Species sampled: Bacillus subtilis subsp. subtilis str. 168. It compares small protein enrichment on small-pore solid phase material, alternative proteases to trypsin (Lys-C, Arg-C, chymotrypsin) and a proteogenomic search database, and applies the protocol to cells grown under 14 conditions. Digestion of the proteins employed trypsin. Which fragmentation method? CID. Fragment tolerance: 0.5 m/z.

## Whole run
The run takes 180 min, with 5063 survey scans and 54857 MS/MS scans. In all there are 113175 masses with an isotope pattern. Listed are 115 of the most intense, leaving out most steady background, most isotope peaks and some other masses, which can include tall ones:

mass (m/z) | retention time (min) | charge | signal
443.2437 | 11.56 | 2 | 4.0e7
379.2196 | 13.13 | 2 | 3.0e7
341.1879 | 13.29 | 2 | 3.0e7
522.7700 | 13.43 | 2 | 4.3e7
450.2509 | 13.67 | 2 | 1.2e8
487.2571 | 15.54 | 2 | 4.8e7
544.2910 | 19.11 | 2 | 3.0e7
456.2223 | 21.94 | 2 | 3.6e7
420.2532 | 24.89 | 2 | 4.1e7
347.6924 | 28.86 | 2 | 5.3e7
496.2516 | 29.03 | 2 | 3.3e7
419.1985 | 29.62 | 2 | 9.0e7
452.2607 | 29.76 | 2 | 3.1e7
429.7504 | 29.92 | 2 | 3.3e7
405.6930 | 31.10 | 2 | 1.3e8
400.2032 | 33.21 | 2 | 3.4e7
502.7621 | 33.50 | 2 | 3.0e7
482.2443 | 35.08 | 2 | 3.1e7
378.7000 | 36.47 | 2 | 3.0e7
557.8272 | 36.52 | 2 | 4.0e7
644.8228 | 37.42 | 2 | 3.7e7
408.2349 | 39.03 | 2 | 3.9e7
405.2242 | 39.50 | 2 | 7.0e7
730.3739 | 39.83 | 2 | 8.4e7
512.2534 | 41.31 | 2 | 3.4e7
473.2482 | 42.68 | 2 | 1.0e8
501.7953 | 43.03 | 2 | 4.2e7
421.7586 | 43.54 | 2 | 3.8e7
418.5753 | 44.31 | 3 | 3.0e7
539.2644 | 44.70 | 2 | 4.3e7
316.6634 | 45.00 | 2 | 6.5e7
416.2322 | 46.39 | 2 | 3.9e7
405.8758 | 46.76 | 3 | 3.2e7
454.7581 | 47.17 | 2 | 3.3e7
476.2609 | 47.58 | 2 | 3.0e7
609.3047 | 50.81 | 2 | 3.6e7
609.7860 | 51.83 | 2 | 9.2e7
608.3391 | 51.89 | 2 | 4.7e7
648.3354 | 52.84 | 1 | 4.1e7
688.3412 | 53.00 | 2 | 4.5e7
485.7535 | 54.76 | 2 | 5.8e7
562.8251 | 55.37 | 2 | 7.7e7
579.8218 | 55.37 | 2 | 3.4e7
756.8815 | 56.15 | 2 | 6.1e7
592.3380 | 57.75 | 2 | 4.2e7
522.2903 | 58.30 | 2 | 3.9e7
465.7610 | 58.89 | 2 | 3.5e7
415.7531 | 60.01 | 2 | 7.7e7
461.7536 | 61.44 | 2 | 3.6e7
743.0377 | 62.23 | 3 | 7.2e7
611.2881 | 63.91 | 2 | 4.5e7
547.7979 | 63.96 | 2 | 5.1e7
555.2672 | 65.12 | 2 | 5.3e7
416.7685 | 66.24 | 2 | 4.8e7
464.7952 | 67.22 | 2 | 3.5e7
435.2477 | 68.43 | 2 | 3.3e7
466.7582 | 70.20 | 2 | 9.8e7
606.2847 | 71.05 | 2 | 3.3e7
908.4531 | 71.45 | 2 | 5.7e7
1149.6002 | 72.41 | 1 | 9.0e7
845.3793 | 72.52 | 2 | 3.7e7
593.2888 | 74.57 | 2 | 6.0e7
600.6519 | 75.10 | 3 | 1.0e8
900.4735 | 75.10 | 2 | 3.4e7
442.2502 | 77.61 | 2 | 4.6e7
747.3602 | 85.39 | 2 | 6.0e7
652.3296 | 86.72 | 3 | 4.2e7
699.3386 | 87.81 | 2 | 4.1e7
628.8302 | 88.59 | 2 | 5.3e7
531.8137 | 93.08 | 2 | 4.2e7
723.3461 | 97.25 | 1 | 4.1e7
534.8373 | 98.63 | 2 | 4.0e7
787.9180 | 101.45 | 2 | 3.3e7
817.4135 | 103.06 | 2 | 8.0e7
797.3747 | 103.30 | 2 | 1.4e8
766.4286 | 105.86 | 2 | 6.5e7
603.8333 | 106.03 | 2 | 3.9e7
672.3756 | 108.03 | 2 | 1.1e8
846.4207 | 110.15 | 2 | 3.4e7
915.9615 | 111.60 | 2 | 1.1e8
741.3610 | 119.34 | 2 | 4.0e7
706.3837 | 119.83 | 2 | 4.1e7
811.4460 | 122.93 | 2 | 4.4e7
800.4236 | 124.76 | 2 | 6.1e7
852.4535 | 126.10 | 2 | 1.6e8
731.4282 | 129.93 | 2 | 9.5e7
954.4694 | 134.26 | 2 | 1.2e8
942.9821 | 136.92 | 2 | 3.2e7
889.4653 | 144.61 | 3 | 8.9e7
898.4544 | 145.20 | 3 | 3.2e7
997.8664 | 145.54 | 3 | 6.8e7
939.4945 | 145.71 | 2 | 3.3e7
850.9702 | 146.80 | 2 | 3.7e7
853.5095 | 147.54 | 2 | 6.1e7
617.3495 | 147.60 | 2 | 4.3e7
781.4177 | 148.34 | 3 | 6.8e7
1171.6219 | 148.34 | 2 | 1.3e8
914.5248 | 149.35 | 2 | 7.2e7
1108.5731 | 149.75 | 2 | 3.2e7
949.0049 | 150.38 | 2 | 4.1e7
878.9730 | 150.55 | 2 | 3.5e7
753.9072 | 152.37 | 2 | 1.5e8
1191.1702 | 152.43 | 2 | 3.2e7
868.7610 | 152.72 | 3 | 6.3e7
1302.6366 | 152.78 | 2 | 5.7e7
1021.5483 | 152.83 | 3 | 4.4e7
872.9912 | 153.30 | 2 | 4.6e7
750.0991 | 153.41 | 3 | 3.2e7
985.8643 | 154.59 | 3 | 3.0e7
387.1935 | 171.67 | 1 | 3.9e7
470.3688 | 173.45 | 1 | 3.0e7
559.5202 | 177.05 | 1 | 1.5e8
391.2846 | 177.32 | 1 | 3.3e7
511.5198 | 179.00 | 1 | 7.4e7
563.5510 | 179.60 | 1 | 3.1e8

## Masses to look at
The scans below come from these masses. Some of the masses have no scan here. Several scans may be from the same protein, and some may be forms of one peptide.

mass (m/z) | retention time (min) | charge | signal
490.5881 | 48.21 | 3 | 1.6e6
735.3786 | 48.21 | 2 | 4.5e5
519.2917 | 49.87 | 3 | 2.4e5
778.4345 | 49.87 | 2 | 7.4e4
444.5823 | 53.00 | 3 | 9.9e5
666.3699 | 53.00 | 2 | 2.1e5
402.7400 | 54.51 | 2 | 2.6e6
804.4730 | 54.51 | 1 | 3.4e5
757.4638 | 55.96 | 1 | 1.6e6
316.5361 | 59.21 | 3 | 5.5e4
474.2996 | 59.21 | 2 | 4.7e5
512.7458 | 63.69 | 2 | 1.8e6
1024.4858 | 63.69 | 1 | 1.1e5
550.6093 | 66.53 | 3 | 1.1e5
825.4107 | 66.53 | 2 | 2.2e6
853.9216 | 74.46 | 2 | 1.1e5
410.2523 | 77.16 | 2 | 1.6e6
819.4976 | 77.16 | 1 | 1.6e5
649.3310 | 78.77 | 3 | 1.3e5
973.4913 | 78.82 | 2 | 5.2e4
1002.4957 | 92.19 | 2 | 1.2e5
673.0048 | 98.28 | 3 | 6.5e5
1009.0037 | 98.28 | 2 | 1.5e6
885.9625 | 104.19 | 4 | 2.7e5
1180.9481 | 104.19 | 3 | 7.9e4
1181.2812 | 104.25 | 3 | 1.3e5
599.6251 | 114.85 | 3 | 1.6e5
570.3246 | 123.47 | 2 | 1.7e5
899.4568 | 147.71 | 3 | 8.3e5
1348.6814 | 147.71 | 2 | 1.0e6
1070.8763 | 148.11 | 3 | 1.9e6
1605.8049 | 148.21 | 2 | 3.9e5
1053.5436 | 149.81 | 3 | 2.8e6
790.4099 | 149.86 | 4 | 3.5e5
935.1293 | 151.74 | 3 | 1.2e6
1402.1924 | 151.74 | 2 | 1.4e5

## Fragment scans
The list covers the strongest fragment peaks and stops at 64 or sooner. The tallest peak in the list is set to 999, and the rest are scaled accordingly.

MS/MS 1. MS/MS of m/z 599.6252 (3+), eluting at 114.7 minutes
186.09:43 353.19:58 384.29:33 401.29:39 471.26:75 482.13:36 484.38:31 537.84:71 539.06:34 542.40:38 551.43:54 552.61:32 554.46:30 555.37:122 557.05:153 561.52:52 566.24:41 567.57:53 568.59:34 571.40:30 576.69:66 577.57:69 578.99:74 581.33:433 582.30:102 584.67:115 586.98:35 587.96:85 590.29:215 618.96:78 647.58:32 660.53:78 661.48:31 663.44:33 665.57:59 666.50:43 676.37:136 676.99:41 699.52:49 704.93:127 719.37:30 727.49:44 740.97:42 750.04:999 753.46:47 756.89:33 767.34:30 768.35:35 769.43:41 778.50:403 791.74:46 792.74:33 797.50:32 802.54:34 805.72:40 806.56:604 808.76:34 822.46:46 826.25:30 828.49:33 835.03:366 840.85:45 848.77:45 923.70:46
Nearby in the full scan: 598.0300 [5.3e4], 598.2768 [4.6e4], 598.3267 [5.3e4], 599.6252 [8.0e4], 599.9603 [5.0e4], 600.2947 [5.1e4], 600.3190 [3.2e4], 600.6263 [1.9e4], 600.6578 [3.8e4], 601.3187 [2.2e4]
ID: [Carbamidomethyl]-AGIFDNFFETGGHSLK
Conf.: 80%
Source protein: Surfactin synthase subunit 1 (srfAA, P27206), if the peptide is right
Peaks accounted for: 750.04 is y13++ | 806.56 is y14++ | 581.33 is y6-NH3 | 835.03 is y15++ | 557.05 is y15+++ | 676.37 is y12++ | 582.30 is y6-NH3 13C | 618.96 is y11++ | 699.52 is y7 | 822.46 is b7 | 186.09 is b2 | 828.49 is y8 | 484.38 is y4

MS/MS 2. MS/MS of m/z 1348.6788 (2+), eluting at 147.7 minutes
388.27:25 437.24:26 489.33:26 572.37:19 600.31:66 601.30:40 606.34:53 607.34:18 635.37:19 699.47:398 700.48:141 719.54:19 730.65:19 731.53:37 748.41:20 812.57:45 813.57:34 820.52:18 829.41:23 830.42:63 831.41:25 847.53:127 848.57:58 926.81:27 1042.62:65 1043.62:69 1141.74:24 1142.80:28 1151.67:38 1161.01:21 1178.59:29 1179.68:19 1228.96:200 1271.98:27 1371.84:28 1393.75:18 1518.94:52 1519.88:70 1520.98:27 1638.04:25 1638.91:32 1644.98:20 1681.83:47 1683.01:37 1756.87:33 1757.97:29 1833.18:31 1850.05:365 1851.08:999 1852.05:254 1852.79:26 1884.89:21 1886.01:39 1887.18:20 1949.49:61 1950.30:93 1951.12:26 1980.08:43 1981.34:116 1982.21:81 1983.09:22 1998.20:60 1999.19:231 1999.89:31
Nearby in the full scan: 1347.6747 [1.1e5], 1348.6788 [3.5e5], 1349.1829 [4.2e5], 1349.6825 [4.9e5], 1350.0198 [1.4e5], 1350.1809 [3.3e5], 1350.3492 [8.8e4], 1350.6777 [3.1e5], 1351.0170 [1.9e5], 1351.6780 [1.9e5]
ID: QLPDYMVPAYFTEVTEIPLTPSGK
Conf.: 99%
Source protein: Surfactin synthase subunit 1 (srfAA, P27206)
Peaks accounted for: 699.47 is y7 | 1850.05 is y17 | 700.48 is y7 13C | 847.53 is b7 | 600.31 is b5-NH3 | 1042.62 is y10 | 830.42 is b7-NH3 | 848.57 is b7 13C | 1518.94 is y14 | 1681.83 is y15 | 812.57 is y8 | 1980.08 is b17-H2O | 731.53 is b6-NH3 | 1683.01 is y15 13C | 1178.59 is b10 | 1371.84 is y13 | 437.24 is b4-NH3 | 489.33 is y5 | 388.27 is y4 | 831.41 is b7-NH3 13C | 1141.74 is y11 | 829.41 is b7-H2O | 1884.89 is b16 | 748.41 is b6 | 1179.68 is b10 13C

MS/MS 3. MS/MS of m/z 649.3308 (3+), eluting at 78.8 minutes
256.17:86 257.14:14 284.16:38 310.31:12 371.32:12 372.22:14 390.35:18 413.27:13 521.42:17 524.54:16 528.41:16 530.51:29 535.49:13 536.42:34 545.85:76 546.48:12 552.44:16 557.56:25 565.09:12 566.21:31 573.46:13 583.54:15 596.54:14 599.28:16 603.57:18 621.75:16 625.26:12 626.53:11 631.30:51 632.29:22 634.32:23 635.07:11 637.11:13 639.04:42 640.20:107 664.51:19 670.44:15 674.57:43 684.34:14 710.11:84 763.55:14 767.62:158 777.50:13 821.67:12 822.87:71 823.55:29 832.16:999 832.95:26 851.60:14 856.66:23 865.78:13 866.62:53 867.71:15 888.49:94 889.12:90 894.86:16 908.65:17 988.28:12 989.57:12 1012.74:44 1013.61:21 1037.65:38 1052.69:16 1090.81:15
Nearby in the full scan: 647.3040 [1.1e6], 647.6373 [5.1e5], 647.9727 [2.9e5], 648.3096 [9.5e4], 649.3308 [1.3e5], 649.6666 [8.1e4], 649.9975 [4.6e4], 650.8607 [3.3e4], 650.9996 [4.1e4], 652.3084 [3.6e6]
ID: [Carbamidomethyl]-LLEDAAADPEKPISEYK
Conf.: 85%
Source protein: Surfactin synthase subunit 1 (srfAA, P27206)
Peaks accounted for: 832.16 is y15++ | 767.62 is y14++ | 888.49 is y16++ | 256.17 is a2 | 710.11 is y13++ | 545.85 is y9++ | 822.87 is y15-H2O++ | 674.57 is y12++ | 639.04 is y11++ | 284.16 is b2

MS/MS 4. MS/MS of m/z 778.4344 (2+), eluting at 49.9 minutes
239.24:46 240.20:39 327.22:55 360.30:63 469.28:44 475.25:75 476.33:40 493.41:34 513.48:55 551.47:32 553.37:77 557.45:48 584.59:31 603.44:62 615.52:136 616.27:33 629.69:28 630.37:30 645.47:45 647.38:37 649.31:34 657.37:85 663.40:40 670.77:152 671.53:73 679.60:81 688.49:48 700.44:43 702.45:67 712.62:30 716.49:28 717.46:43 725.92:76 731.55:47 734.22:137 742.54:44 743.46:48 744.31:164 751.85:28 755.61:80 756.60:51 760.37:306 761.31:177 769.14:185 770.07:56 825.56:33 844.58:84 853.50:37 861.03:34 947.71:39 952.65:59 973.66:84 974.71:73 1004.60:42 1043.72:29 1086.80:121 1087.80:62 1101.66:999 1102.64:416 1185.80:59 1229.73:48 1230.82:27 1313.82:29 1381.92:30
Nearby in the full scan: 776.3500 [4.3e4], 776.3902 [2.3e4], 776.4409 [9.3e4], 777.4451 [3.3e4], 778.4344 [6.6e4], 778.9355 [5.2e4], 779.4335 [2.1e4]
ID: VVQKPGSEFAPAGLR
Conf.: 99%
Source protein: Surfactin synthase subunit 1 (srfAA, P27206)
Peaks accounted for: 1101.66 is y11 | 1102.64 is y11 13C | 769.14 is p-H2O++ | 670.77 is y13-H2O++ or y13-NH3++ | 615.52 is y12++ | 679.60 is y13++ | 1229.73 is y12 | 731.55 is y7 | 1004.60 is y10 | 825.56 is b8 | 551.47 is y11++ | 1381.92 is b14 | 1043.72 is b10 | 1230.82 is y12 13C

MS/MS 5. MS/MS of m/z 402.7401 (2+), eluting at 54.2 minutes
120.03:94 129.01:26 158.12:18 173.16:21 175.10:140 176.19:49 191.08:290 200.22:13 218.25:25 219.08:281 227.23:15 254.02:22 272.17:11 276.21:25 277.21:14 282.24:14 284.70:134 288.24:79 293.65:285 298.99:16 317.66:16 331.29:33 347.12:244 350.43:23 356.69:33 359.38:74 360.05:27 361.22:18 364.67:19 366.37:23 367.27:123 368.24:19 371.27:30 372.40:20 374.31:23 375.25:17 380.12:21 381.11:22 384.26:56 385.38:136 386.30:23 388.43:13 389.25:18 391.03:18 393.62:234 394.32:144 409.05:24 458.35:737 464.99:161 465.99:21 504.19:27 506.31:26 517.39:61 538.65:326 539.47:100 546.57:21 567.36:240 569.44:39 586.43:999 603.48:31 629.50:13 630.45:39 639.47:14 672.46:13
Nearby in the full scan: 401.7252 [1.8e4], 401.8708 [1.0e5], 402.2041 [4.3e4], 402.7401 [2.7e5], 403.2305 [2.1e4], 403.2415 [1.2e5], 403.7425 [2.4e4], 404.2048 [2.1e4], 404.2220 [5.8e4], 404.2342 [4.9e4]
ID: AFQGLIR
Conf.: 98%
Source protein: Surfactin synthase subunit 1 (srfAA, P27206) (or a close relative)
Peaks accounted for: 586.43 is y5 | 458.35 is y4 | 191.08 is a2 | 293.65 is y5++ | 219.08 is b2 | 347.12 is b3 | 393.62 is p-H2O++ | 175.10 is y1 | 367.27 is y6++ | 120.03 is Imm-F | 288.24 is y2 | 517.39 is b5 | 384.26 is y3-NH3 | 630.45 is b6 | 569.44 is y5-NH3

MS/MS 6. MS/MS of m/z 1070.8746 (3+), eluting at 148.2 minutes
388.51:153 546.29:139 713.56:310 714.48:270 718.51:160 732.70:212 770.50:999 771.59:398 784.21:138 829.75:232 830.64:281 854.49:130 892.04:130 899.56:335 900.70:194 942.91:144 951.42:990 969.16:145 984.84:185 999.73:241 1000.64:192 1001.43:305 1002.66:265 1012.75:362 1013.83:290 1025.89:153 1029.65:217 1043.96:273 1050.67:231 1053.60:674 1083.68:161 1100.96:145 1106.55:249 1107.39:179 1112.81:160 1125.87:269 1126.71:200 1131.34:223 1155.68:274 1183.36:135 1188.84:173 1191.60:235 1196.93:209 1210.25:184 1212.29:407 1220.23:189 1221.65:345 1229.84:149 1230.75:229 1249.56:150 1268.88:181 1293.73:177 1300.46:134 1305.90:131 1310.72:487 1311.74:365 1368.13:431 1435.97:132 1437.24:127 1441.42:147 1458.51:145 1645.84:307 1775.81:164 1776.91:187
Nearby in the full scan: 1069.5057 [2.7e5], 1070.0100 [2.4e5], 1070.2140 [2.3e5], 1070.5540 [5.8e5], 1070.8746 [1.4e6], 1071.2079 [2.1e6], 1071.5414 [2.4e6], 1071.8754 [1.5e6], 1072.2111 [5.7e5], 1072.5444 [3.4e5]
ID: TYIVSQFEDAGVGYNMPAAAILEGPLDIQK
Conf.: 90%
Source protein: Surfactin synthase subunit 1 (srfAA, P27206)
Peaks accounted for: 770.50 is y7 | 951.42 is y18++ | 1310.72 is b12 | 1368.13 is y26++ | 1212.29 is b23-H2O++ | 771.59 is y7 13C | 1311.74 is b12 13C | 1012.75 is y9 | 899.56 is y8 | 713.56 is y6 | 1013.83 is y9 13C | 1043.96 is b20++ | 1125.87 is y10 | 1196.93 is y11 | 1126.71 is y10 13C | 900.70 is y8 13C | 1776.91 is b16 13C | 1293.73 is b12-NH3 | 1775.81 is b16 | 1083.68 is b9 | 718.51 is y14++ | 388.51 is y3 | 784.21 is y15++ | 1435.97 is y14

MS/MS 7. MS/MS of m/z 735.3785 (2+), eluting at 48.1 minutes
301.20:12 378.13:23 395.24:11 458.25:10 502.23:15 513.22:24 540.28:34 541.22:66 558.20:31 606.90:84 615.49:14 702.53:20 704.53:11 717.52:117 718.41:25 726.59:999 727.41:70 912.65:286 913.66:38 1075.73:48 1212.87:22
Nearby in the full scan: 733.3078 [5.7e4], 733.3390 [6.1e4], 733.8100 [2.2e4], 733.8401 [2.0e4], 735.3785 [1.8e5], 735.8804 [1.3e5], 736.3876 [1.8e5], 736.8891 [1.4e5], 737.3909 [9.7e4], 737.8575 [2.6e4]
ID: QEHYPLSLAQQR
Conf.: 99%
Source protein: Surfactin synthase subunit 1 (srfAA, P27206)
Peaks accounted for: 726.59 is p-H2O++ | 912.65 is y8 | 606.90 is y10++ | 541.22 is b4-NH3 | 1075.73 is y9 | 913.66 is y8 13C | 540.28 is b4-H2O | 558.20 is b4 | 378.13 is b3-NH3 | 1212.87 is y10 | 702.53 is y6 | 615.49 is y5 | 395.24 is b3

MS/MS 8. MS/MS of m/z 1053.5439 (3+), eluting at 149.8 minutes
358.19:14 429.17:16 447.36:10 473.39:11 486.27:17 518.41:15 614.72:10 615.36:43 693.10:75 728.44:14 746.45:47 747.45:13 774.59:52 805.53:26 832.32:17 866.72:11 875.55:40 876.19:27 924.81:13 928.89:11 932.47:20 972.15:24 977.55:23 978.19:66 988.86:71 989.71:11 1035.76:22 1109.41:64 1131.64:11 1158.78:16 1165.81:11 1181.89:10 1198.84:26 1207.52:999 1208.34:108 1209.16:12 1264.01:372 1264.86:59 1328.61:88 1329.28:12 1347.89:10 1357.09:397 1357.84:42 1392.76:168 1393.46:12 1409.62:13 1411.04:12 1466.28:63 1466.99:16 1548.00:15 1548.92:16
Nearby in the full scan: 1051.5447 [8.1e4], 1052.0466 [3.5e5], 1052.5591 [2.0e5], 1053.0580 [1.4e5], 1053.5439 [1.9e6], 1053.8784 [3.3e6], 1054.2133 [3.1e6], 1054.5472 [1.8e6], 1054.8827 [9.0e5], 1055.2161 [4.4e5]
ID: EVFAGELPVLQLLSDYPRPPVQSFEGDR
Conf.: 90%
Source protein: Surfactin synthase subunit 1 (srfAA, P27206)
Peaks accounted for: 1207.52 is y21++ | 1357.09 is y24++ | 1264.01 is y22++ | 1328.61 is y23++ | 988.86 is y17++ | 1109.41 is y19++ | 774.59 is y13++ | 746.45 is b7 | 615.36 is b6-H2O | 875.55 is y15++ | 977.55 is y26+++ | 747.45 is b7 13C

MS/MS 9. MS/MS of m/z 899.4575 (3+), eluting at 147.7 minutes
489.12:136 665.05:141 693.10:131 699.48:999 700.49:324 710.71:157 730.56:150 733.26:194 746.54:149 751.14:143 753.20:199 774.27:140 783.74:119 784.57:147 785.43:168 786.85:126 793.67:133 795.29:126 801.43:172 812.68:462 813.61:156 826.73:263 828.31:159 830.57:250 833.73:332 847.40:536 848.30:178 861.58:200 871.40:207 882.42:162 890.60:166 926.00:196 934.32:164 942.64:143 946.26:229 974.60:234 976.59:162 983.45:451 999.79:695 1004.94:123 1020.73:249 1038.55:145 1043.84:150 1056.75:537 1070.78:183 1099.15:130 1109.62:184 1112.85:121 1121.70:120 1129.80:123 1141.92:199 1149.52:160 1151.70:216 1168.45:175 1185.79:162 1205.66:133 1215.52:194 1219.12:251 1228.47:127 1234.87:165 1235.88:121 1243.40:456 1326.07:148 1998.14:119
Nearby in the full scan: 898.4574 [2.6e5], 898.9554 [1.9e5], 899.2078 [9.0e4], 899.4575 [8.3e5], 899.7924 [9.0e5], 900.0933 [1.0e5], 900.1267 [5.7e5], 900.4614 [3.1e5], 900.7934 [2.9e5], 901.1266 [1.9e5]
The same neutral mass as scan 2, at another charge and at about the same time. The peaks in common include that scan's b7, y7, y8 and y11.
ID: QLPDYMVPAYFTEVTEIPLTPSGK
Conf.: 90%
Source protein: Surfactin synthase subunit 1 (srfAA, P27206)
Peaks accounted for: 699.48 is y7 | 999.79 is b17++ | 847.40 is b7 | 812.68 is y8 | 700.49 is y7 13C | 830.57 is b7-NH3 | 1141.92 is y11 | 848.30 is b7 13C | 934.32 is b16-H2O++ | 828.31 is b14++ | 813.61 is y8 13C | 730.56 is b6-H2O | 751.14 is y14-H2O++ | 1228.47 is y22++ | 1998.14 is b17

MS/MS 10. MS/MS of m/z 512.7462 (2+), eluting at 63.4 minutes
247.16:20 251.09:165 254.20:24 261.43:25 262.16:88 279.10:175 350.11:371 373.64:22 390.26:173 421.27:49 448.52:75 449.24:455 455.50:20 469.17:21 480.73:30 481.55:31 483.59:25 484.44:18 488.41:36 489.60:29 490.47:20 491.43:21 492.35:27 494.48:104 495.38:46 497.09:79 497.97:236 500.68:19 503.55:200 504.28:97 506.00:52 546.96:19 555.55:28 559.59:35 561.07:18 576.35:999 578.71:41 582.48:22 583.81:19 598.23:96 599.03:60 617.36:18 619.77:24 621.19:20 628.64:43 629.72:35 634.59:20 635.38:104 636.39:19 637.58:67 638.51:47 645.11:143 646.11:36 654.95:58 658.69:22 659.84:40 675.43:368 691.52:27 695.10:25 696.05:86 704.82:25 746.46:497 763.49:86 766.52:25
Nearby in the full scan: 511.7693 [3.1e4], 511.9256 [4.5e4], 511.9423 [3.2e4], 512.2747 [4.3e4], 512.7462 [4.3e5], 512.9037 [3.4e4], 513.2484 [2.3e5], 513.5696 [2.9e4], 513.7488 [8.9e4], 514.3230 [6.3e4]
ID: DYAVWQSR
Conf.: 99%
Source protein: Surfactin synthase subunit 1 (srfAA, P27206)
Peaks accounted for: 576.35 is y4 | 746.46 is y6 | 449.24 is b4 | 350.11 is b3 | 675.43 is y5 | 279.10 is b2 | 390.26 is y3 | 251.09 is a2 | 635.38 is b5 | 262.16 is y2 | 763.49 is b6 | 421.27 is a4 | 636.39 is b5 13C | 617.36 is b5-H2O

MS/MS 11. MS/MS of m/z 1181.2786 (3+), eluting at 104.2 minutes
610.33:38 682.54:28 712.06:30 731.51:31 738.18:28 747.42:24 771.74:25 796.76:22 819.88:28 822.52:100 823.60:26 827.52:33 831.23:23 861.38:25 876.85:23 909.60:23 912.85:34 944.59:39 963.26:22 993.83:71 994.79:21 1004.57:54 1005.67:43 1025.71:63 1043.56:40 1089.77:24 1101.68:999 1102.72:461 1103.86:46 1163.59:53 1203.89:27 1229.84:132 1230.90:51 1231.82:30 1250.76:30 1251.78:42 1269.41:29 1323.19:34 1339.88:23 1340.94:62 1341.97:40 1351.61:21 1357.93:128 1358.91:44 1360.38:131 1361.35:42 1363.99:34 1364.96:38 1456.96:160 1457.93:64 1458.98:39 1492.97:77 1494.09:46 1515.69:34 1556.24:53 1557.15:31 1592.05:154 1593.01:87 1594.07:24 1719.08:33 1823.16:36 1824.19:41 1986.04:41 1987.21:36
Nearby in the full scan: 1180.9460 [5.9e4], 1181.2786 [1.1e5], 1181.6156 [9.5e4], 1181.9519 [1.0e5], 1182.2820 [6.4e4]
Compared with scan 4, this peptide measures about 1985.96 Da heavier. Recurring here: that scan's y7, y11 and y12.
ID: AVVLARPDEQGN[Deamidated]LEVC[Carbamidomethyl]AYVVQKPGSEFAPAGLR
Conf.: 65%
Not ruled out: AVVLARPDEQ[Deamidated]GNLEVC[Carbamidomethyl]AYVVQKPGSEFAPAGLR - 15%
Source protein: Surfactin synthase subunit 1 (srfAA, P27206), if the peptide is right
Fragments explained for the leading candidate: 1101.68 is y11 | 1102.72 is y11 13C | 1456.96 is y14 | 1229.84 is y12 | 1360.38 is y25++ | 1357.93 is y13 | 822.52 is b8 | 1340.94 is y13-NH3 | 1230.90 is y12 13C | 1358.91 is y13 13C | 1251.78 is b12 | 1364.96 is b13 | 912.85 is b17++ | 1719.08 is y16 | 731.51 is y7 | 1203.89 is y22++ | 823.60 is b8 13C | 1089.77 is y20++ | 1339.88 is y13-H2O

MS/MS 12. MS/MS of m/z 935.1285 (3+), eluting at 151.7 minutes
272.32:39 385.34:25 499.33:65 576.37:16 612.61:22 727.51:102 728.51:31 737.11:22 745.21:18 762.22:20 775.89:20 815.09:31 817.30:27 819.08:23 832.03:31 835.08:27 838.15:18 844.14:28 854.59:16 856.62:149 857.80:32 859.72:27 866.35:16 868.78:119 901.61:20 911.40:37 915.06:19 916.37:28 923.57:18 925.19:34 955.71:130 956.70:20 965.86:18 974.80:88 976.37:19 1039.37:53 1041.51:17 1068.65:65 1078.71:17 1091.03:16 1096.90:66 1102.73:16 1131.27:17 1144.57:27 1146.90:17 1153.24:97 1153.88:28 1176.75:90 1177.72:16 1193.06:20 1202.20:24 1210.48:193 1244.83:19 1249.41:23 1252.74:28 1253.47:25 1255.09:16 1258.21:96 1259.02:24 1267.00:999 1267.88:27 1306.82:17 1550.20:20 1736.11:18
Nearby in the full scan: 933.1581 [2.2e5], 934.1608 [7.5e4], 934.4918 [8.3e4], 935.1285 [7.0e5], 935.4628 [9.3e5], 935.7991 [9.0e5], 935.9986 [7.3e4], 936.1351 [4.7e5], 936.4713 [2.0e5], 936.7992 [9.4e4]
ID: VLDAFSHQDYPFEWLVEDLNIPR
Conf.: 90%
Source protein: Surfactin synthase subunit 1 (srfAA, P27206)
Peaks accounted for: 1267.00 is b21++ | 1210.48 is b20++ | 856.62 is y7 | 955.71 is y8 | 868.78 is b14++ | 727.51 is y6 | 1153.24 is b19++ | 1176.75 is b10 | 974.80 is b16++ | 1096.90 is b18++ | 1068.65 is y9 | 499.33 is y4 | 1039.37 is b17++ | 272.32 is y2 | 925.19 is b15++ | 857.80 is y7 13C | 728.51 is y6 13C | 859.72 is b14-H2O++ | 385.34 is y3 | 612.61 is y5 | 956.70 is y8 13C | 1177.72 is b10 13C

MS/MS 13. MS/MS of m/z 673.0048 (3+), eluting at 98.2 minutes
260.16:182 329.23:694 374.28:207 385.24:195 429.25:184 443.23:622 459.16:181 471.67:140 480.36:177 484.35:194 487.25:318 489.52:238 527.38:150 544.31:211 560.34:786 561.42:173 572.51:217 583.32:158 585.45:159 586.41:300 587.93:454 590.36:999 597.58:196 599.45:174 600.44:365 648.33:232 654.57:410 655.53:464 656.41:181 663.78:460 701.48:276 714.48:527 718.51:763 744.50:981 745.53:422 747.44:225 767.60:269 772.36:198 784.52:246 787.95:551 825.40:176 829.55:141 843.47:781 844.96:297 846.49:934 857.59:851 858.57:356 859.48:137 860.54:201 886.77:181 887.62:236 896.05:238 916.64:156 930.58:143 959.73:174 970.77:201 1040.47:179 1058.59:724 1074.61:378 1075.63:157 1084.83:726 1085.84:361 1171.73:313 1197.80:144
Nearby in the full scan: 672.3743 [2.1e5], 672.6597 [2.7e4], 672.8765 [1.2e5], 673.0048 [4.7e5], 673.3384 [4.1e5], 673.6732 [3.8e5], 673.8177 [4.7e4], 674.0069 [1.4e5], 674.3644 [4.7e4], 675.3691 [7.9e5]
ID: LLSEEEAASQIQQFNPGR
Conf.: 99%
Source protein: Surfactin synthase subunit 1 (srfAA, P27206)
Peaks accounted for: 590.36 is y5 | 846.49 is y7 | 843.47 is b8 | 718.51 is y6 | 1058.59 is b10 | 329.23 is y3 | 443.23 is y4 or b4 | 787.95 is y14++ or b14++ | 714.48 is b13++ | 587.93 is y10++ | 1171.73 is b11 | 586.41 is b11++ | 844.96 is b15++ | 701.48 is b6 | 896.05 is y16++ | 544.31 is y9++ or a5 | 772.36 is b7 | 480.36 is y8++ | 825.40 is b8-H2O | 930.58 is b9

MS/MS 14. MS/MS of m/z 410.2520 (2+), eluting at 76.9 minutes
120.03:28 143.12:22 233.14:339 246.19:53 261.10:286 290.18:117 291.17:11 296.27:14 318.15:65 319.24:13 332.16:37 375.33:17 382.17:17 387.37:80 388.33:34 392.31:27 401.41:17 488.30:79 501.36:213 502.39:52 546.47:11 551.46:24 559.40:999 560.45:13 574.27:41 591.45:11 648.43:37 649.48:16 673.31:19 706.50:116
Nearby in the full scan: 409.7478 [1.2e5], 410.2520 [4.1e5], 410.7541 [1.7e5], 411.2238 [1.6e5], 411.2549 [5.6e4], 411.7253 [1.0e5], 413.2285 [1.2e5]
ID: LFALEVK
Conf.: 99%
Source protein: Surfactin synthase subunit 1 (srfAA, P27206)
Peaks accounted for: 559.40 is y5 | 233.14 is a2 | 261.10 is b2 | 706.50 is y6 | 488.30 is y4 | 246.19 is y2 | 574.27 is b5 | 332.16 is b3 | 120.03 is Imm-F | 560.45 is y5 13C

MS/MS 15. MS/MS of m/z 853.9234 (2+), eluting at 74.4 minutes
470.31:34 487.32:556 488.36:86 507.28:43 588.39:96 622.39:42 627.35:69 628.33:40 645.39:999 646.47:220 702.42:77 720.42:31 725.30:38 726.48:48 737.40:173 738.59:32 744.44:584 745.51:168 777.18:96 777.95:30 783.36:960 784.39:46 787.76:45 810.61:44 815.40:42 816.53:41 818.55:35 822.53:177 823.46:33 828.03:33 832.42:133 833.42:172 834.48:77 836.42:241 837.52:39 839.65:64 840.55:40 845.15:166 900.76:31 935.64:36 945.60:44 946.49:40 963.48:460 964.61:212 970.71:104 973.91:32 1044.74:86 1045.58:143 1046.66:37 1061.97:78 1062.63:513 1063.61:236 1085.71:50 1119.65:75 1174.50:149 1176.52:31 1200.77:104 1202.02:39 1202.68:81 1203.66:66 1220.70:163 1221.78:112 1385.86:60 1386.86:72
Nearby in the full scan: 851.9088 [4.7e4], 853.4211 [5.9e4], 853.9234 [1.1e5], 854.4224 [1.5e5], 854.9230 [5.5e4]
ID: [Carbamidomethyl]-YTGQDDIIVGTPSAGR
Conf.: 70%
Source protein: Surfactin synthase subunit 1 (srfAA, P27206), if the peptide is right
Peaks accounted for: 645.39 is y7 | 744.44 is y8 | 487.32 is y5 | 1062.63 is b9 | 963.48 is b8 | 1063.61 is b9 13C | 646.47 is y7 13C | 964.61 is b8 13C | 822.53 is a7 | 737.40 is b6 | 833.42 is b7-NH3 | 745.51 is y8 13C | 845.15 is p-H2O++ | 1220.70 is b11 | 1045.58 is b9-NH3 | 832.42 is b7-H2O | 1221.78 is b11 13C | 970.71 is y10 | 1200.77 is y12 | 588.39 is y6 | 488.36 is y5 13C | 1202.68 is b11-H2O | 834.48 is b7-NH3 13C | 1119.65 is b10 | 1386.86 is b13-H2O | 627.35 is y7-H2O | 839.65 is y9-H2O | 1385.86 is y14 | 1085.71 is y11 | 726.48 is y8-H2O | 945.60 is b8-H2O | 507.28 is b4 | 622.39 is b5 | 1046.66 is b9-NH3 13C | 470.31 is y5-NH3 | 738.59 is b6 13C | 720.42 is b6-NH3

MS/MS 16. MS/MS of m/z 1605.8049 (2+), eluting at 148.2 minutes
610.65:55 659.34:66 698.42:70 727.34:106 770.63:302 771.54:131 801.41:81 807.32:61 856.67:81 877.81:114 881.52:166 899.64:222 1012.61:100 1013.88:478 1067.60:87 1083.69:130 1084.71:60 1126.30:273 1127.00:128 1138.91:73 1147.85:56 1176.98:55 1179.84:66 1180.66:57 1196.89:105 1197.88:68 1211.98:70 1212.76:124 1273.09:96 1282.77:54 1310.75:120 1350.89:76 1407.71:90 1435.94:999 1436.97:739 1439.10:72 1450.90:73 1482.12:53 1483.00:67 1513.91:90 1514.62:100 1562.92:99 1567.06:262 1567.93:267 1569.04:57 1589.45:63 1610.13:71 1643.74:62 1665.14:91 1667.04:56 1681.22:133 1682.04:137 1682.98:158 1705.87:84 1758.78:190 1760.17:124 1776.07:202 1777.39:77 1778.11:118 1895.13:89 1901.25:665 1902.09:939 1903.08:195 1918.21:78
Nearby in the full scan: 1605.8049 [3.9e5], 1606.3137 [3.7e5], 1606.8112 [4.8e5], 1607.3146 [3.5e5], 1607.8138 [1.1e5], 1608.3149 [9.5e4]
The same neutral mass as scan 6, at another charge and at about the same time. Recurring here: scan 6's b9, b12, b16, y7, y8, y9, y11 and y14.
ID: TYIVSQFEDAGVGYNMPAAAILEGPLDIQK
Conf.: 90%
Source protein: Surfactin synthase subunit 1 (srfAA, P27206)
Peaks accounted for: 1435.94 is y14 | 1902.09 is y18 13C | 1436.97 is y14 13C | 1901.25 is y18 | 770.63 is y7 | 1567.93 is y15 13C | 1567.06 is y15 | 899.64 is y8 | 1776.07 is b16 | 1682.04 is y16 13C | 1681.22 is y16 | 771.54 is y7 13C | 1083.69 is b9 | 1310.75 is b12 | 1196.89 is y11 | 1012.61 is y9 | 1513.91 is b14-NH3 | 1350.89 is b13-NH3 | 1197.88 is y11 13C | 1179.84 is y11-NH3 | 1084.71 is b9 13C | 1180.66 is y11-NH3 13C | 1282.77 is a12

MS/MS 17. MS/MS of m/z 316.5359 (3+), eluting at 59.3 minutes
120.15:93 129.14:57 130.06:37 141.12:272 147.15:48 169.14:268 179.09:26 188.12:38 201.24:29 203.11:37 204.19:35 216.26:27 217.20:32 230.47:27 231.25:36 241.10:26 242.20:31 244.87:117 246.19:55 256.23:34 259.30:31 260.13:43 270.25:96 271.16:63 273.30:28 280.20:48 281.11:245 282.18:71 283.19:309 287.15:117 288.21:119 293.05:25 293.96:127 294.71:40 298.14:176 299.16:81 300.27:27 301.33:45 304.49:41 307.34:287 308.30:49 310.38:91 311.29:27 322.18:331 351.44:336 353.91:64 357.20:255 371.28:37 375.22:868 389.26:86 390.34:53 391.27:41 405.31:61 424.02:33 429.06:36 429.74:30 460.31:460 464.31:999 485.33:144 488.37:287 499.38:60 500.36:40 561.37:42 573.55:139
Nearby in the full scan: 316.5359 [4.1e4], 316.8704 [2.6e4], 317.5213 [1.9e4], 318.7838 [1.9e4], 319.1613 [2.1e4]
Against scan 14, this peptide measures about 128.10 Da heavier. The peaks in common include scan 14's y2 and y4. Shifted by that mass: that scan's b2 to 389.26 (b3 here), b3 to 460.31 (b4 here).
ID: KLFALEVK
Conf.: 99%
Source protein: Surfactin synthase subunit 1 (srfAA, P27206)
Peaks accounted for: 375.22 is y3 | 460.31 is b4 | 351.44 is b6++ | 488.37 is y4 | 357.20 is y3-H2O | 244.87 is y4++ | 287.15 is b5++ | 120.15 is Imm-F | 389.26 is b3 | 129.14 is y1-H2O | 246.19 is y2 | 280.20 is y5++ | 147.15 is y1 | 371.28 is b3-H2O | 242.20 is b2

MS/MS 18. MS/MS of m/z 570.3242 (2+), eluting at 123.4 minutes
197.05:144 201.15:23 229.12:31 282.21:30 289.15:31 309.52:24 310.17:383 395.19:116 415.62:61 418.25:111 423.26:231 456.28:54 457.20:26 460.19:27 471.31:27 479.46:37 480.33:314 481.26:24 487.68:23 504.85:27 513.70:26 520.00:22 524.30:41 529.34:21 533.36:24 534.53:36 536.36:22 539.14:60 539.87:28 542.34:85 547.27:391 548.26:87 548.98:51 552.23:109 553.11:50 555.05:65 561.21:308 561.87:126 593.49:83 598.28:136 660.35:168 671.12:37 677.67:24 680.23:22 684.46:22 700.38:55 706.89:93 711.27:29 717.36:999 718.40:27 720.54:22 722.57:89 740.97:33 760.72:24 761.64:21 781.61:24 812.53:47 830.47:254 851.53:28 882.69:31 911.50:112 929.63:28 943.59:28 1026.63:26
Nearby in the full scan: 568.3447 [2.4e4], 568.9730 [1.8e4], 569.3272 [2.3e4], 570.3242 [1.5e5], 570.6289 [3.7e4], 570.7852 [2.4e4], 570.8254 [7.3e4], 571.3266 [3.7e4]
ID: no reliable match

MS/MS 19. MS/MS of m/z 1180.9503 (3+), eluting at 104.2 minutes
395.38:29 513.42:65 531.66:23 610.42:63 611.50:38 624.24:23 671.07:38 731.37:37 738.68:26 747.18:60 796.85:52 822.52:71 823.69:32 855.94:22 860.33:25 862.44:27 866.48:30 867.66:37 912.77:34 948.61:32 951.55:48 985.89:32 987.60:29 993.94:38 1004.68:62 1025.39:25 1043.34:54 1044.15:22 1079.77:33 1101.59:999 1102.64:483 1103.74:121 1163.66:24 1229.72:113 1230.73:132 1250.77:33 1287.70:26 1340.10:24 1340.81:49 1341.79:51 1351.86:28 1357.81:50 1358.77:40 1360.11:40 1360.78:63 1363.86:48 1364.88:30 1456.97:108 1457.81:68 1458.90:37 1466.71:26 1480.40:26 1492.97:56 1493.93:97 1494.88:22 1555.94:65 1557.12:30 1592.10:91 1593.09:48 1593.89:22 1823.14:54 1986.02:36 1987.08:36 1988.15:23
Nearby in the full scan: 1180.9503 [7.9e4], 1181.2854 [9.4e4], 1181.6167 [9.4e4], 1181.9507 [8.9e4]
Relative to scan 4, the neutral mass is about 1984.97 Da heavier. Shared peaks include that scan's y7, y10, y11 and y12.
ID: AVVLARPDEQGNLEVC[Carbamidomethyl]AYVVQKPGSEFAPAGLR
Conf.: 99%
Source protein: Surfactin synthase subunit 1 (srfAA, P27206)
Peaks accounted for: 1101.59 is y11 | 1102.64 is y11 13C | 1229.72 is y12 | 1456.97 is y14 | 1592.10 is b15 | 822.52 is b8 | 1457.81 is y14 13C | 513.42 is y5 | 1555.94 is y15 | 610.42 is b6 | 1004.68 is y10 | 747.18 is b14++ | 1492.97 is b14 | 1823.14 is b17 | 1043.34 is b19++ | 1357.81 is y13 | 1340.81 is y13-NH3 | 951.55 is b9 | 1363.86 is b13 | 1593.09 is b15 13C | 1358.77 is y13 13C | 731.37 is y7 | 1987.08 is b18 13C | 1986.02 is b18 | 1079.77 is b10 | 1250.77 is b12 | 823.69 is b8 13C | 1364.88 is b13 13C | 1557.12 is y15 13C | 987.60 is y10-NH3 | 1025.39 is y19++

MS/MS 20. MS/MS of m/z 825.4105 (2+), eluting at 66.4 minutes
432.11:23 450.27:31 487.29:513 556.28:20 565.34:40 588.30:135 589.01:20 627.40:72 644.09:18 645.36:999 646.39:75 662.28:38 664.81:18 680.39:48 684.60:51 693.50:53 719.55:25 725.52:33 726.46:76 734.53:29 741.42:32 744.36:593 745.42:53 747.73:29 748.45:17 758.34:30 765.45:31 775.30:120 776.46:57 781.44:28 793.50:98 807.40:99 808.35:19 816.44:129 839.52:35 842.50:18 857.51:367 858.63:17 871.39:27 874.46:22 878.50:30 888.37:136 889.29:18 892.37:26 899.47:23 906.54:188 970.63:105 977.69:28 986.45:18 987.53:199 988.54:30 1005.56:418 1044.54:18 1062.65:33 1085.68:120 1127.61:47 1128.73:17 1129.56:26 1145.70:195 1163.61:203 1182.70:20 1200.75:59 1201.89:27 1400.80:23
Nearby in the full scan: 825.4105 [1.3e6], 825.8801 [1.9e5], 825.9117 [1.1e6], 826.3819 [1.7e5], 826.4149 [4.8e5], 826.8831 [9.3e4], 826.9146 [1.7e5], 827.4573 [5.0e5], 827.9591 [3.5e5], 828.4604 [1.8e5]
ID: YTGQDDIIVGTPSAGR
Conf.: 99%
Source protein: Surfactin synthase subunit 1 (srfAA, P27206)
Peaks accounted for: 645.36 is y7 | 744.36 is y8 | 487.29 is y5 | 1005.56 is b9 | 857.51 is y9 | 1163.61 is b11 | 987.53 is b9-H2O | 1145.70 is b11-H2O | 906.54 is b8 | 888.37 is b8-H2O | 588.30 is y6 | 816.44 is p-H2O++ | 775.30 is b7-H2O | 1085.68 is y11 | 970.63 is y10 | 793.50 is b7 | 726.46 is y8-H2O | 646.39 is y7 13C | 627.40 is y7-H2O | 1200.75 is y12 | 693.50 is y14++ | 745.42 is y8 13C | 680.39 is b6 | 565.34 is b5 | 662.28 is b6-H2O | 839.52 is y9-H2O | 1062.65 is b10 | 450.27 is b4 | 765.45 is a7 | 878.50 is a8 | 1201.89 is y12 13C | 1400.80 is b14-H2O | 1182.70 is y12-H2O | 889.29 is b8-H2O 13C | 1044.54 is b10-H2O | 858.63 is y9 13C

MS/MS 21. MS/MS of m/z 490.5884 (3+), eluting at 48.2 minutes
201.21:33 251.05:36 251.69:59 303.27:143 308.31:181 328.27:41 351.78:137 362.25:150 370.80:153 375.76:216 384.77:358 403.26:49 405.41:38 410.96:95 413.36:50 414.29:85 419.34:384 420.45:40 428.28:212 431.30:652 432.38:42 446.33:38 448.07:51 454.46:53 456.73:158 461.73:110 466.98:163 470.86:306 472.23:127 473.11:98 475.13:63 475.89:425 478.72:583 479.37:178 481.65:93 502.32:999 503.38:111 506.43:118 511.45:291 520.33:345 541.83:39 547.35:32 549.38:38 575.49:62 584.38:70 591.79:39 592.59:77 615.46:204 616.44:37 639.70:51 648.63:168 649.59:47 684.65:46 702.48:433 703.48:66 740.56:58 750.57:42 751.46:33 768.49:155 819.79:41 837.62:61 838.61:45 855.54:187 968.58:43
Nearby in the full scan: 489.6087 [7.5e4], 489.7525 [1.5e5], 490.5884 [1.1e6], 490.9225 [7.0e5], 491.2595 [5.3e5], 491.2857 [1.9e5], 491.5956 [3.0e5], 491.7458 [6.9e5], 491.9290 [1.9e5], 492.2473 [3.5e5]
ID: QEHYPLSLAQQR
Conf.: 99%
Source protein: Surfactin synthase subunit 1 (srfAA, P27206)
Peaks accounted for: 502.32 is y4 | 431.30 is y3 | 702.48 is y6 | 475.89 is b8-H2O++ | 419.34 is b7-H2O++ | 384.77 is b6++ | 520.33 is b9++ | 511.45 is b9-H2O++ | 375.76 is b6-H2O++ | 428.28 is b7++ | 615.46 is y5 | 855.54 is b7 | 308.31 is y5++ | 648.63 is b11++ | 456.73 is y8++ | 768.49 is b6 | 303.27 is y2 | 351.78 is y6++ | 503.38 is y4 13C | 414.29 is y3-NH3 | 584.38 is b10++ | 703.48 is y6 13C | 251.69 is y4++ | 413.36 is y3-H2O | 968.58 is b8 | 432.38 is y3 13C | 328.27 is b5++ | 616.44 is y5 13C

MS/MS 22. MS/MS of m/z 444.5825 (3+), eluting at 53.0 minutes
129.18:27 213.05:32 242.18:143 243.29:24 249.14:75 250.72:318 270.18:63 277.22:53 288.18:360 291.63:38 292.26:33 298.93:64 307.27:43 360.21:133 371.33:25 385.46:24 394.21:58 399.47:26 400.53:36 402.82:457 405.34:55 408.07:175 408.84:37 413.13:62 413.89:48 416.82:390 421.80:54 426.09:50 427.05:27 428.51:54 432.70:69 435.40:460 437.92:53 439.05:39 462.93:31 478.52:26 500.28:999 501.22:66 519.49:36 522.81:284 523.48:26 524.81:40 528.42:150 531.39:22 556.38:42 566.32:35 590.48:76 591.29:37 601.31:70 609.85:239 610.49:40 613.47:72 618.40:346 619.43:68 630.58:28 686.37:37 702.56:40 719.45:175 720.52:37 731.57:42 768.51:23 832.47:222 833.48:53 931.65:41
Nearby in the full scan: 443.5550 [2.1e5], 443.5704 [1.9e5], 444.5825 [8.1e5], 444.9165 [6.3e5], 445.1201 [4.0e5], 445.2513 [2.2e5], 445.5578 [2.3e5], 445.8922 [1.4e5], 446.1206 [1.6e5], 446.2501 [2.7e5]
ID: IYKGEQLPDLR
Conf.: 99%
Source protein: Surfactin synthase subunit 1 (srfAA, P27206)
Peaks accounted for: 500.28 is y4 | 435.40 is y7++ | 416.82 is b7++ | 288.18 is y2 | 250.72 is y4++ | 522.81 is b9++ | 609.85 is y10++ | 832.47 is b7 | 408.07 is b7-H2O++ or b7-NH3++ | 719.45 is b6 | 528.42 is y9++ | 360.21 is b6++ | 249.14 is a2 | 613.47 is y5 | 501.22 is y4 13C | 270.18 is y2-H2O | 405.34 is b3 | 277.22 is b2 | 833.48 is b7 13C | 307.27 is y5++ | 720.52 is b6 13C | 371.33 is y6++

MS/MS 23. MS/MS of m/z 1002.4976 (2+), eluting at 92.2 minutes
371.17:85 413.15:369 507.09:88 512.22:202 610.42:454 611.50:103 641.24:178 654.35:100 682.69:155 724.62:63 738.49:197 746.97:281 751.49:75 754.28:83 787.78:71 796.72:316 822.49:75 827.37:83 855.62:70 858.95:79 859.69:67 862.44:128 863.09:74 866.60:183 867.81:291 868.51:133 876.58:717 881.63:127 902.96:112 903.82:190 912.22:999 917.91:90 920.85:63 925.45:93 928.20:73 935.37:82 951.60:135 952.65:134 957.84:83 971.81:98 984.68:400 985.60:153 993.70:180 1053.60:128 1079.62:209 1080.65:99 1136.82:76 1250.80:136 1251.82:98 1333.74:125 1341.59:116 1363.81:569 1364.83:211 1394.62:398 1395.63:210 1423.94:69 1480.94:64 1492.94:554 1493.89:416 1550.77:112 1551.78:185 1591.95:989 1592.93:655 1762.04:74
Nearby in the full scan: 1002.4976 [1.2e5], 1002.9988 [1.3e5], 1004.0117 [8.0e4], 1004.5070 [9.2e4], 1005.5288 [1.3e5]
Compared with scan 19, this peptide measures about 1536.85 Da lighter. The peaks in common include that scan's b8, b9, b10, b12, b13, b14, b14++ and b15.
ID: AVVLARPDEQGNLEVC[Carbamidomethyl]AY
Conf.: 99%
Source protein: Surfactin synthase subunit 1 (srfAA, P27206)
Peaks accounted for: 912.22 is b17++ | 1591.95 is b15 | 876.58 is b16++ | 1592.93 is b15 13C | 1363.81 is b13 | 1492.94 is b14 | 610.42 is b6 | 1493.89 is b14 13C | 1394.62 is y12 | 413.15 is y3 | 796.72 is b15++ | 746.97 is b14++ | 1364.83 is b13 13C | 1395.63 is y12 13C | 1079.62 is b10 | 512.22 is y4 | 993.70 is p-H2O++ | 641.24 is y5 | 1250.80 is b12 | 951.60 is b9 | 868.51 is y7 | 1053.60 is y9 | 1550.77 is y13 | 611.50 is b6 13C | 1080.65 is b10 13C | 1251.82 is b12 13C | 925.45 is y8 | 754.28 is y6 | 858.95 is y15-H2O++ | 1136.82 is b11 | 822.49 is b8

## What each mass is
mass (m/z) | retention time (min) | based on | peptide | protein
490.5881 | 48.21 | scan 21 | QEHYPLSLAQQR | srfAA
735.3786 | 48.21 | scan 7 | QEHYPLSLAQQR | srfAA
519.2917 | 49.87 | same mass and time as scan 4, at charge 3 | VVQKPGSEFAPAGLR | srfAA
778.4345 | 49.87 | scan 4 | VVQKPGSEFAPAGLR | srfAA
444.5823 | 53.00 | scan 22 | IYKGEQLPDLR | srfAA
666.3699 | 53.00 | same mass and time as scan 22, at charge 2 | IYKGEQLPDLR | srfAA
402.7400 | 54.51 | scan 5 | AFQGLIR | srfAA (or a close relative)
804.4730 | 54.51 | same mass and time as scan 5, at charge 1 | AFQGLIR | srfAA (or a close relative)
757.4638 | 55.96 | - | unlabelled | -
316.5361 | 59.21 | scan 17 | KLFALEVK | srfAA
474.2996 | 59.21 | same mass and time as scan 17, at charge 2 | KLFALEVK | srfAA
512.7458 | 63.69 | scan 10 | DYAVWQSR | srfAA
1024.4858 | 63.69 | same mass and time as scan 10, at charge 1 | DYAVWQSR | srfAA
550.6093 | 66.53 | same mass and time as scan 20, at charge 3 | YTGQDDIIVGTPSAGR | srfAA
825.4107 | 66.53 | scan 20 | YTGQDDIIVGTPSAGR | srfAA
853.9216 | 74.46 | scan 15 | [Carbamidomethyl]-YTGQDDIIVGTPSAGR (uncertain) | srfAA, if the peptide is right
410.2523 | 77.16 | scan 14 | LFALEVK | srfAA
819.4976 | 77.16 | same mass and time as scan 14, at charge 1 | LFALEVK | srfAA
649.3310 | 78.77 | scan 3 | [Carbamidomethyl]-LLEDAAADPEKPISEYK | srfAA
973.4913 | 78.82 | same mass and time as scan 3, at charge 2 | [Carbamidomethyl]-LLEDAAADPEKPISEYK | srfAA
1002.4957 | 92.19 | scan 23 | AVVLARPDEQGNLEVC[Carbamidomethyl]AY | srfAA
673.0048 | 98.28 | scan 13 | LLSEEEAASQIQQFNPGR | srfAA
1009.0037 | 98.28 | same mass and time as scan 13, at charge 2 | LLSEEEAASQIQQFNPGR | srfAA
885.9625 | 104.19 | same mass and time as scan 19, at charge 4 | AVVLARPDEQGNLEVC[Carbamidomethyl]AYVVQKPGSEFAPAGLR | srfAA
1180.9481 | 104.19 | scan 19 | AVVLARPDEQGNLEVC[Carbamidomethyl]AYVVQKPGSEFAPAGLR | srfAA
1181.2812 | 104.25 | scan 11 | AVVLARPDEQGN[Deamidated]LEVC[Carbamidomethyl]AYVVQKPGSEFAPAGLR (uncertain) | srfAA, if the peptide is right
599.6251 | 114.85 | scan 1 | [Carbamidomethyl]-AGIFDNFFETGGHSLK (uncertain) | srfAA, if the peptide is right
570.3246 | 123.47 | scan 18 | unlabelled | -
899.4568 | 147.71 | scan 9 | QLPDYMVPAYFTEVTEIPLTPSGK | srfAA
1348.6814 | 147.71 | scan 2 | QLPDYMVPAYFTEVTEIPLTPSGK | srfAA
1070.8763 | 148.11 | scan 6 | TYIVSQFEDAGVGYNMPAAAILEGPLDIQK | srfAA
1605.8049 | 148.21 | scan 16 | TYIVSQFEDAGVGYNMPAAAILEGPLDIQK | srfAA
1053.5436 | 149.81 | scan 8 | EVFAGELPVLQLLSDYPRPPVQSFEGDR | srfAA
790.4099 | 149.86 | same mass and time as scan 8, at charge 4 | EVFAGELPVLQLLSDYPRPPVQSFEGDR | srfAA
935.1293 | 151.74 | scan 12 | VLDAFSHQDYPFEWLVEDLNIPR | srfAA
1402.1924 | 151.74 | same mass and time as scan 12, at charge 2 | VLDAFSHQDYPFEWLVEDLNIPR | srfAA

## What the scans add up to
- Scans 2, 3, 4, 5, 6, 7, 8, 9, 10, 12, 13, 14, 16, 17, 19, 20, 21, 22 and 23: 16 peptides of Surfactin synthase subunit 1 (srfAA, P27206). These scans cover residues 889-921, 927-950, 955-962, 1059-1100, 1104-1110, 1205-1215, 1220-1227, 1242-1269, 1308-1323, 1362-1384 and 1464-1498 of its 3587 residues. 1 of the peptides could also come from a close relative. Scans 1, 11 and 15 may belong here too.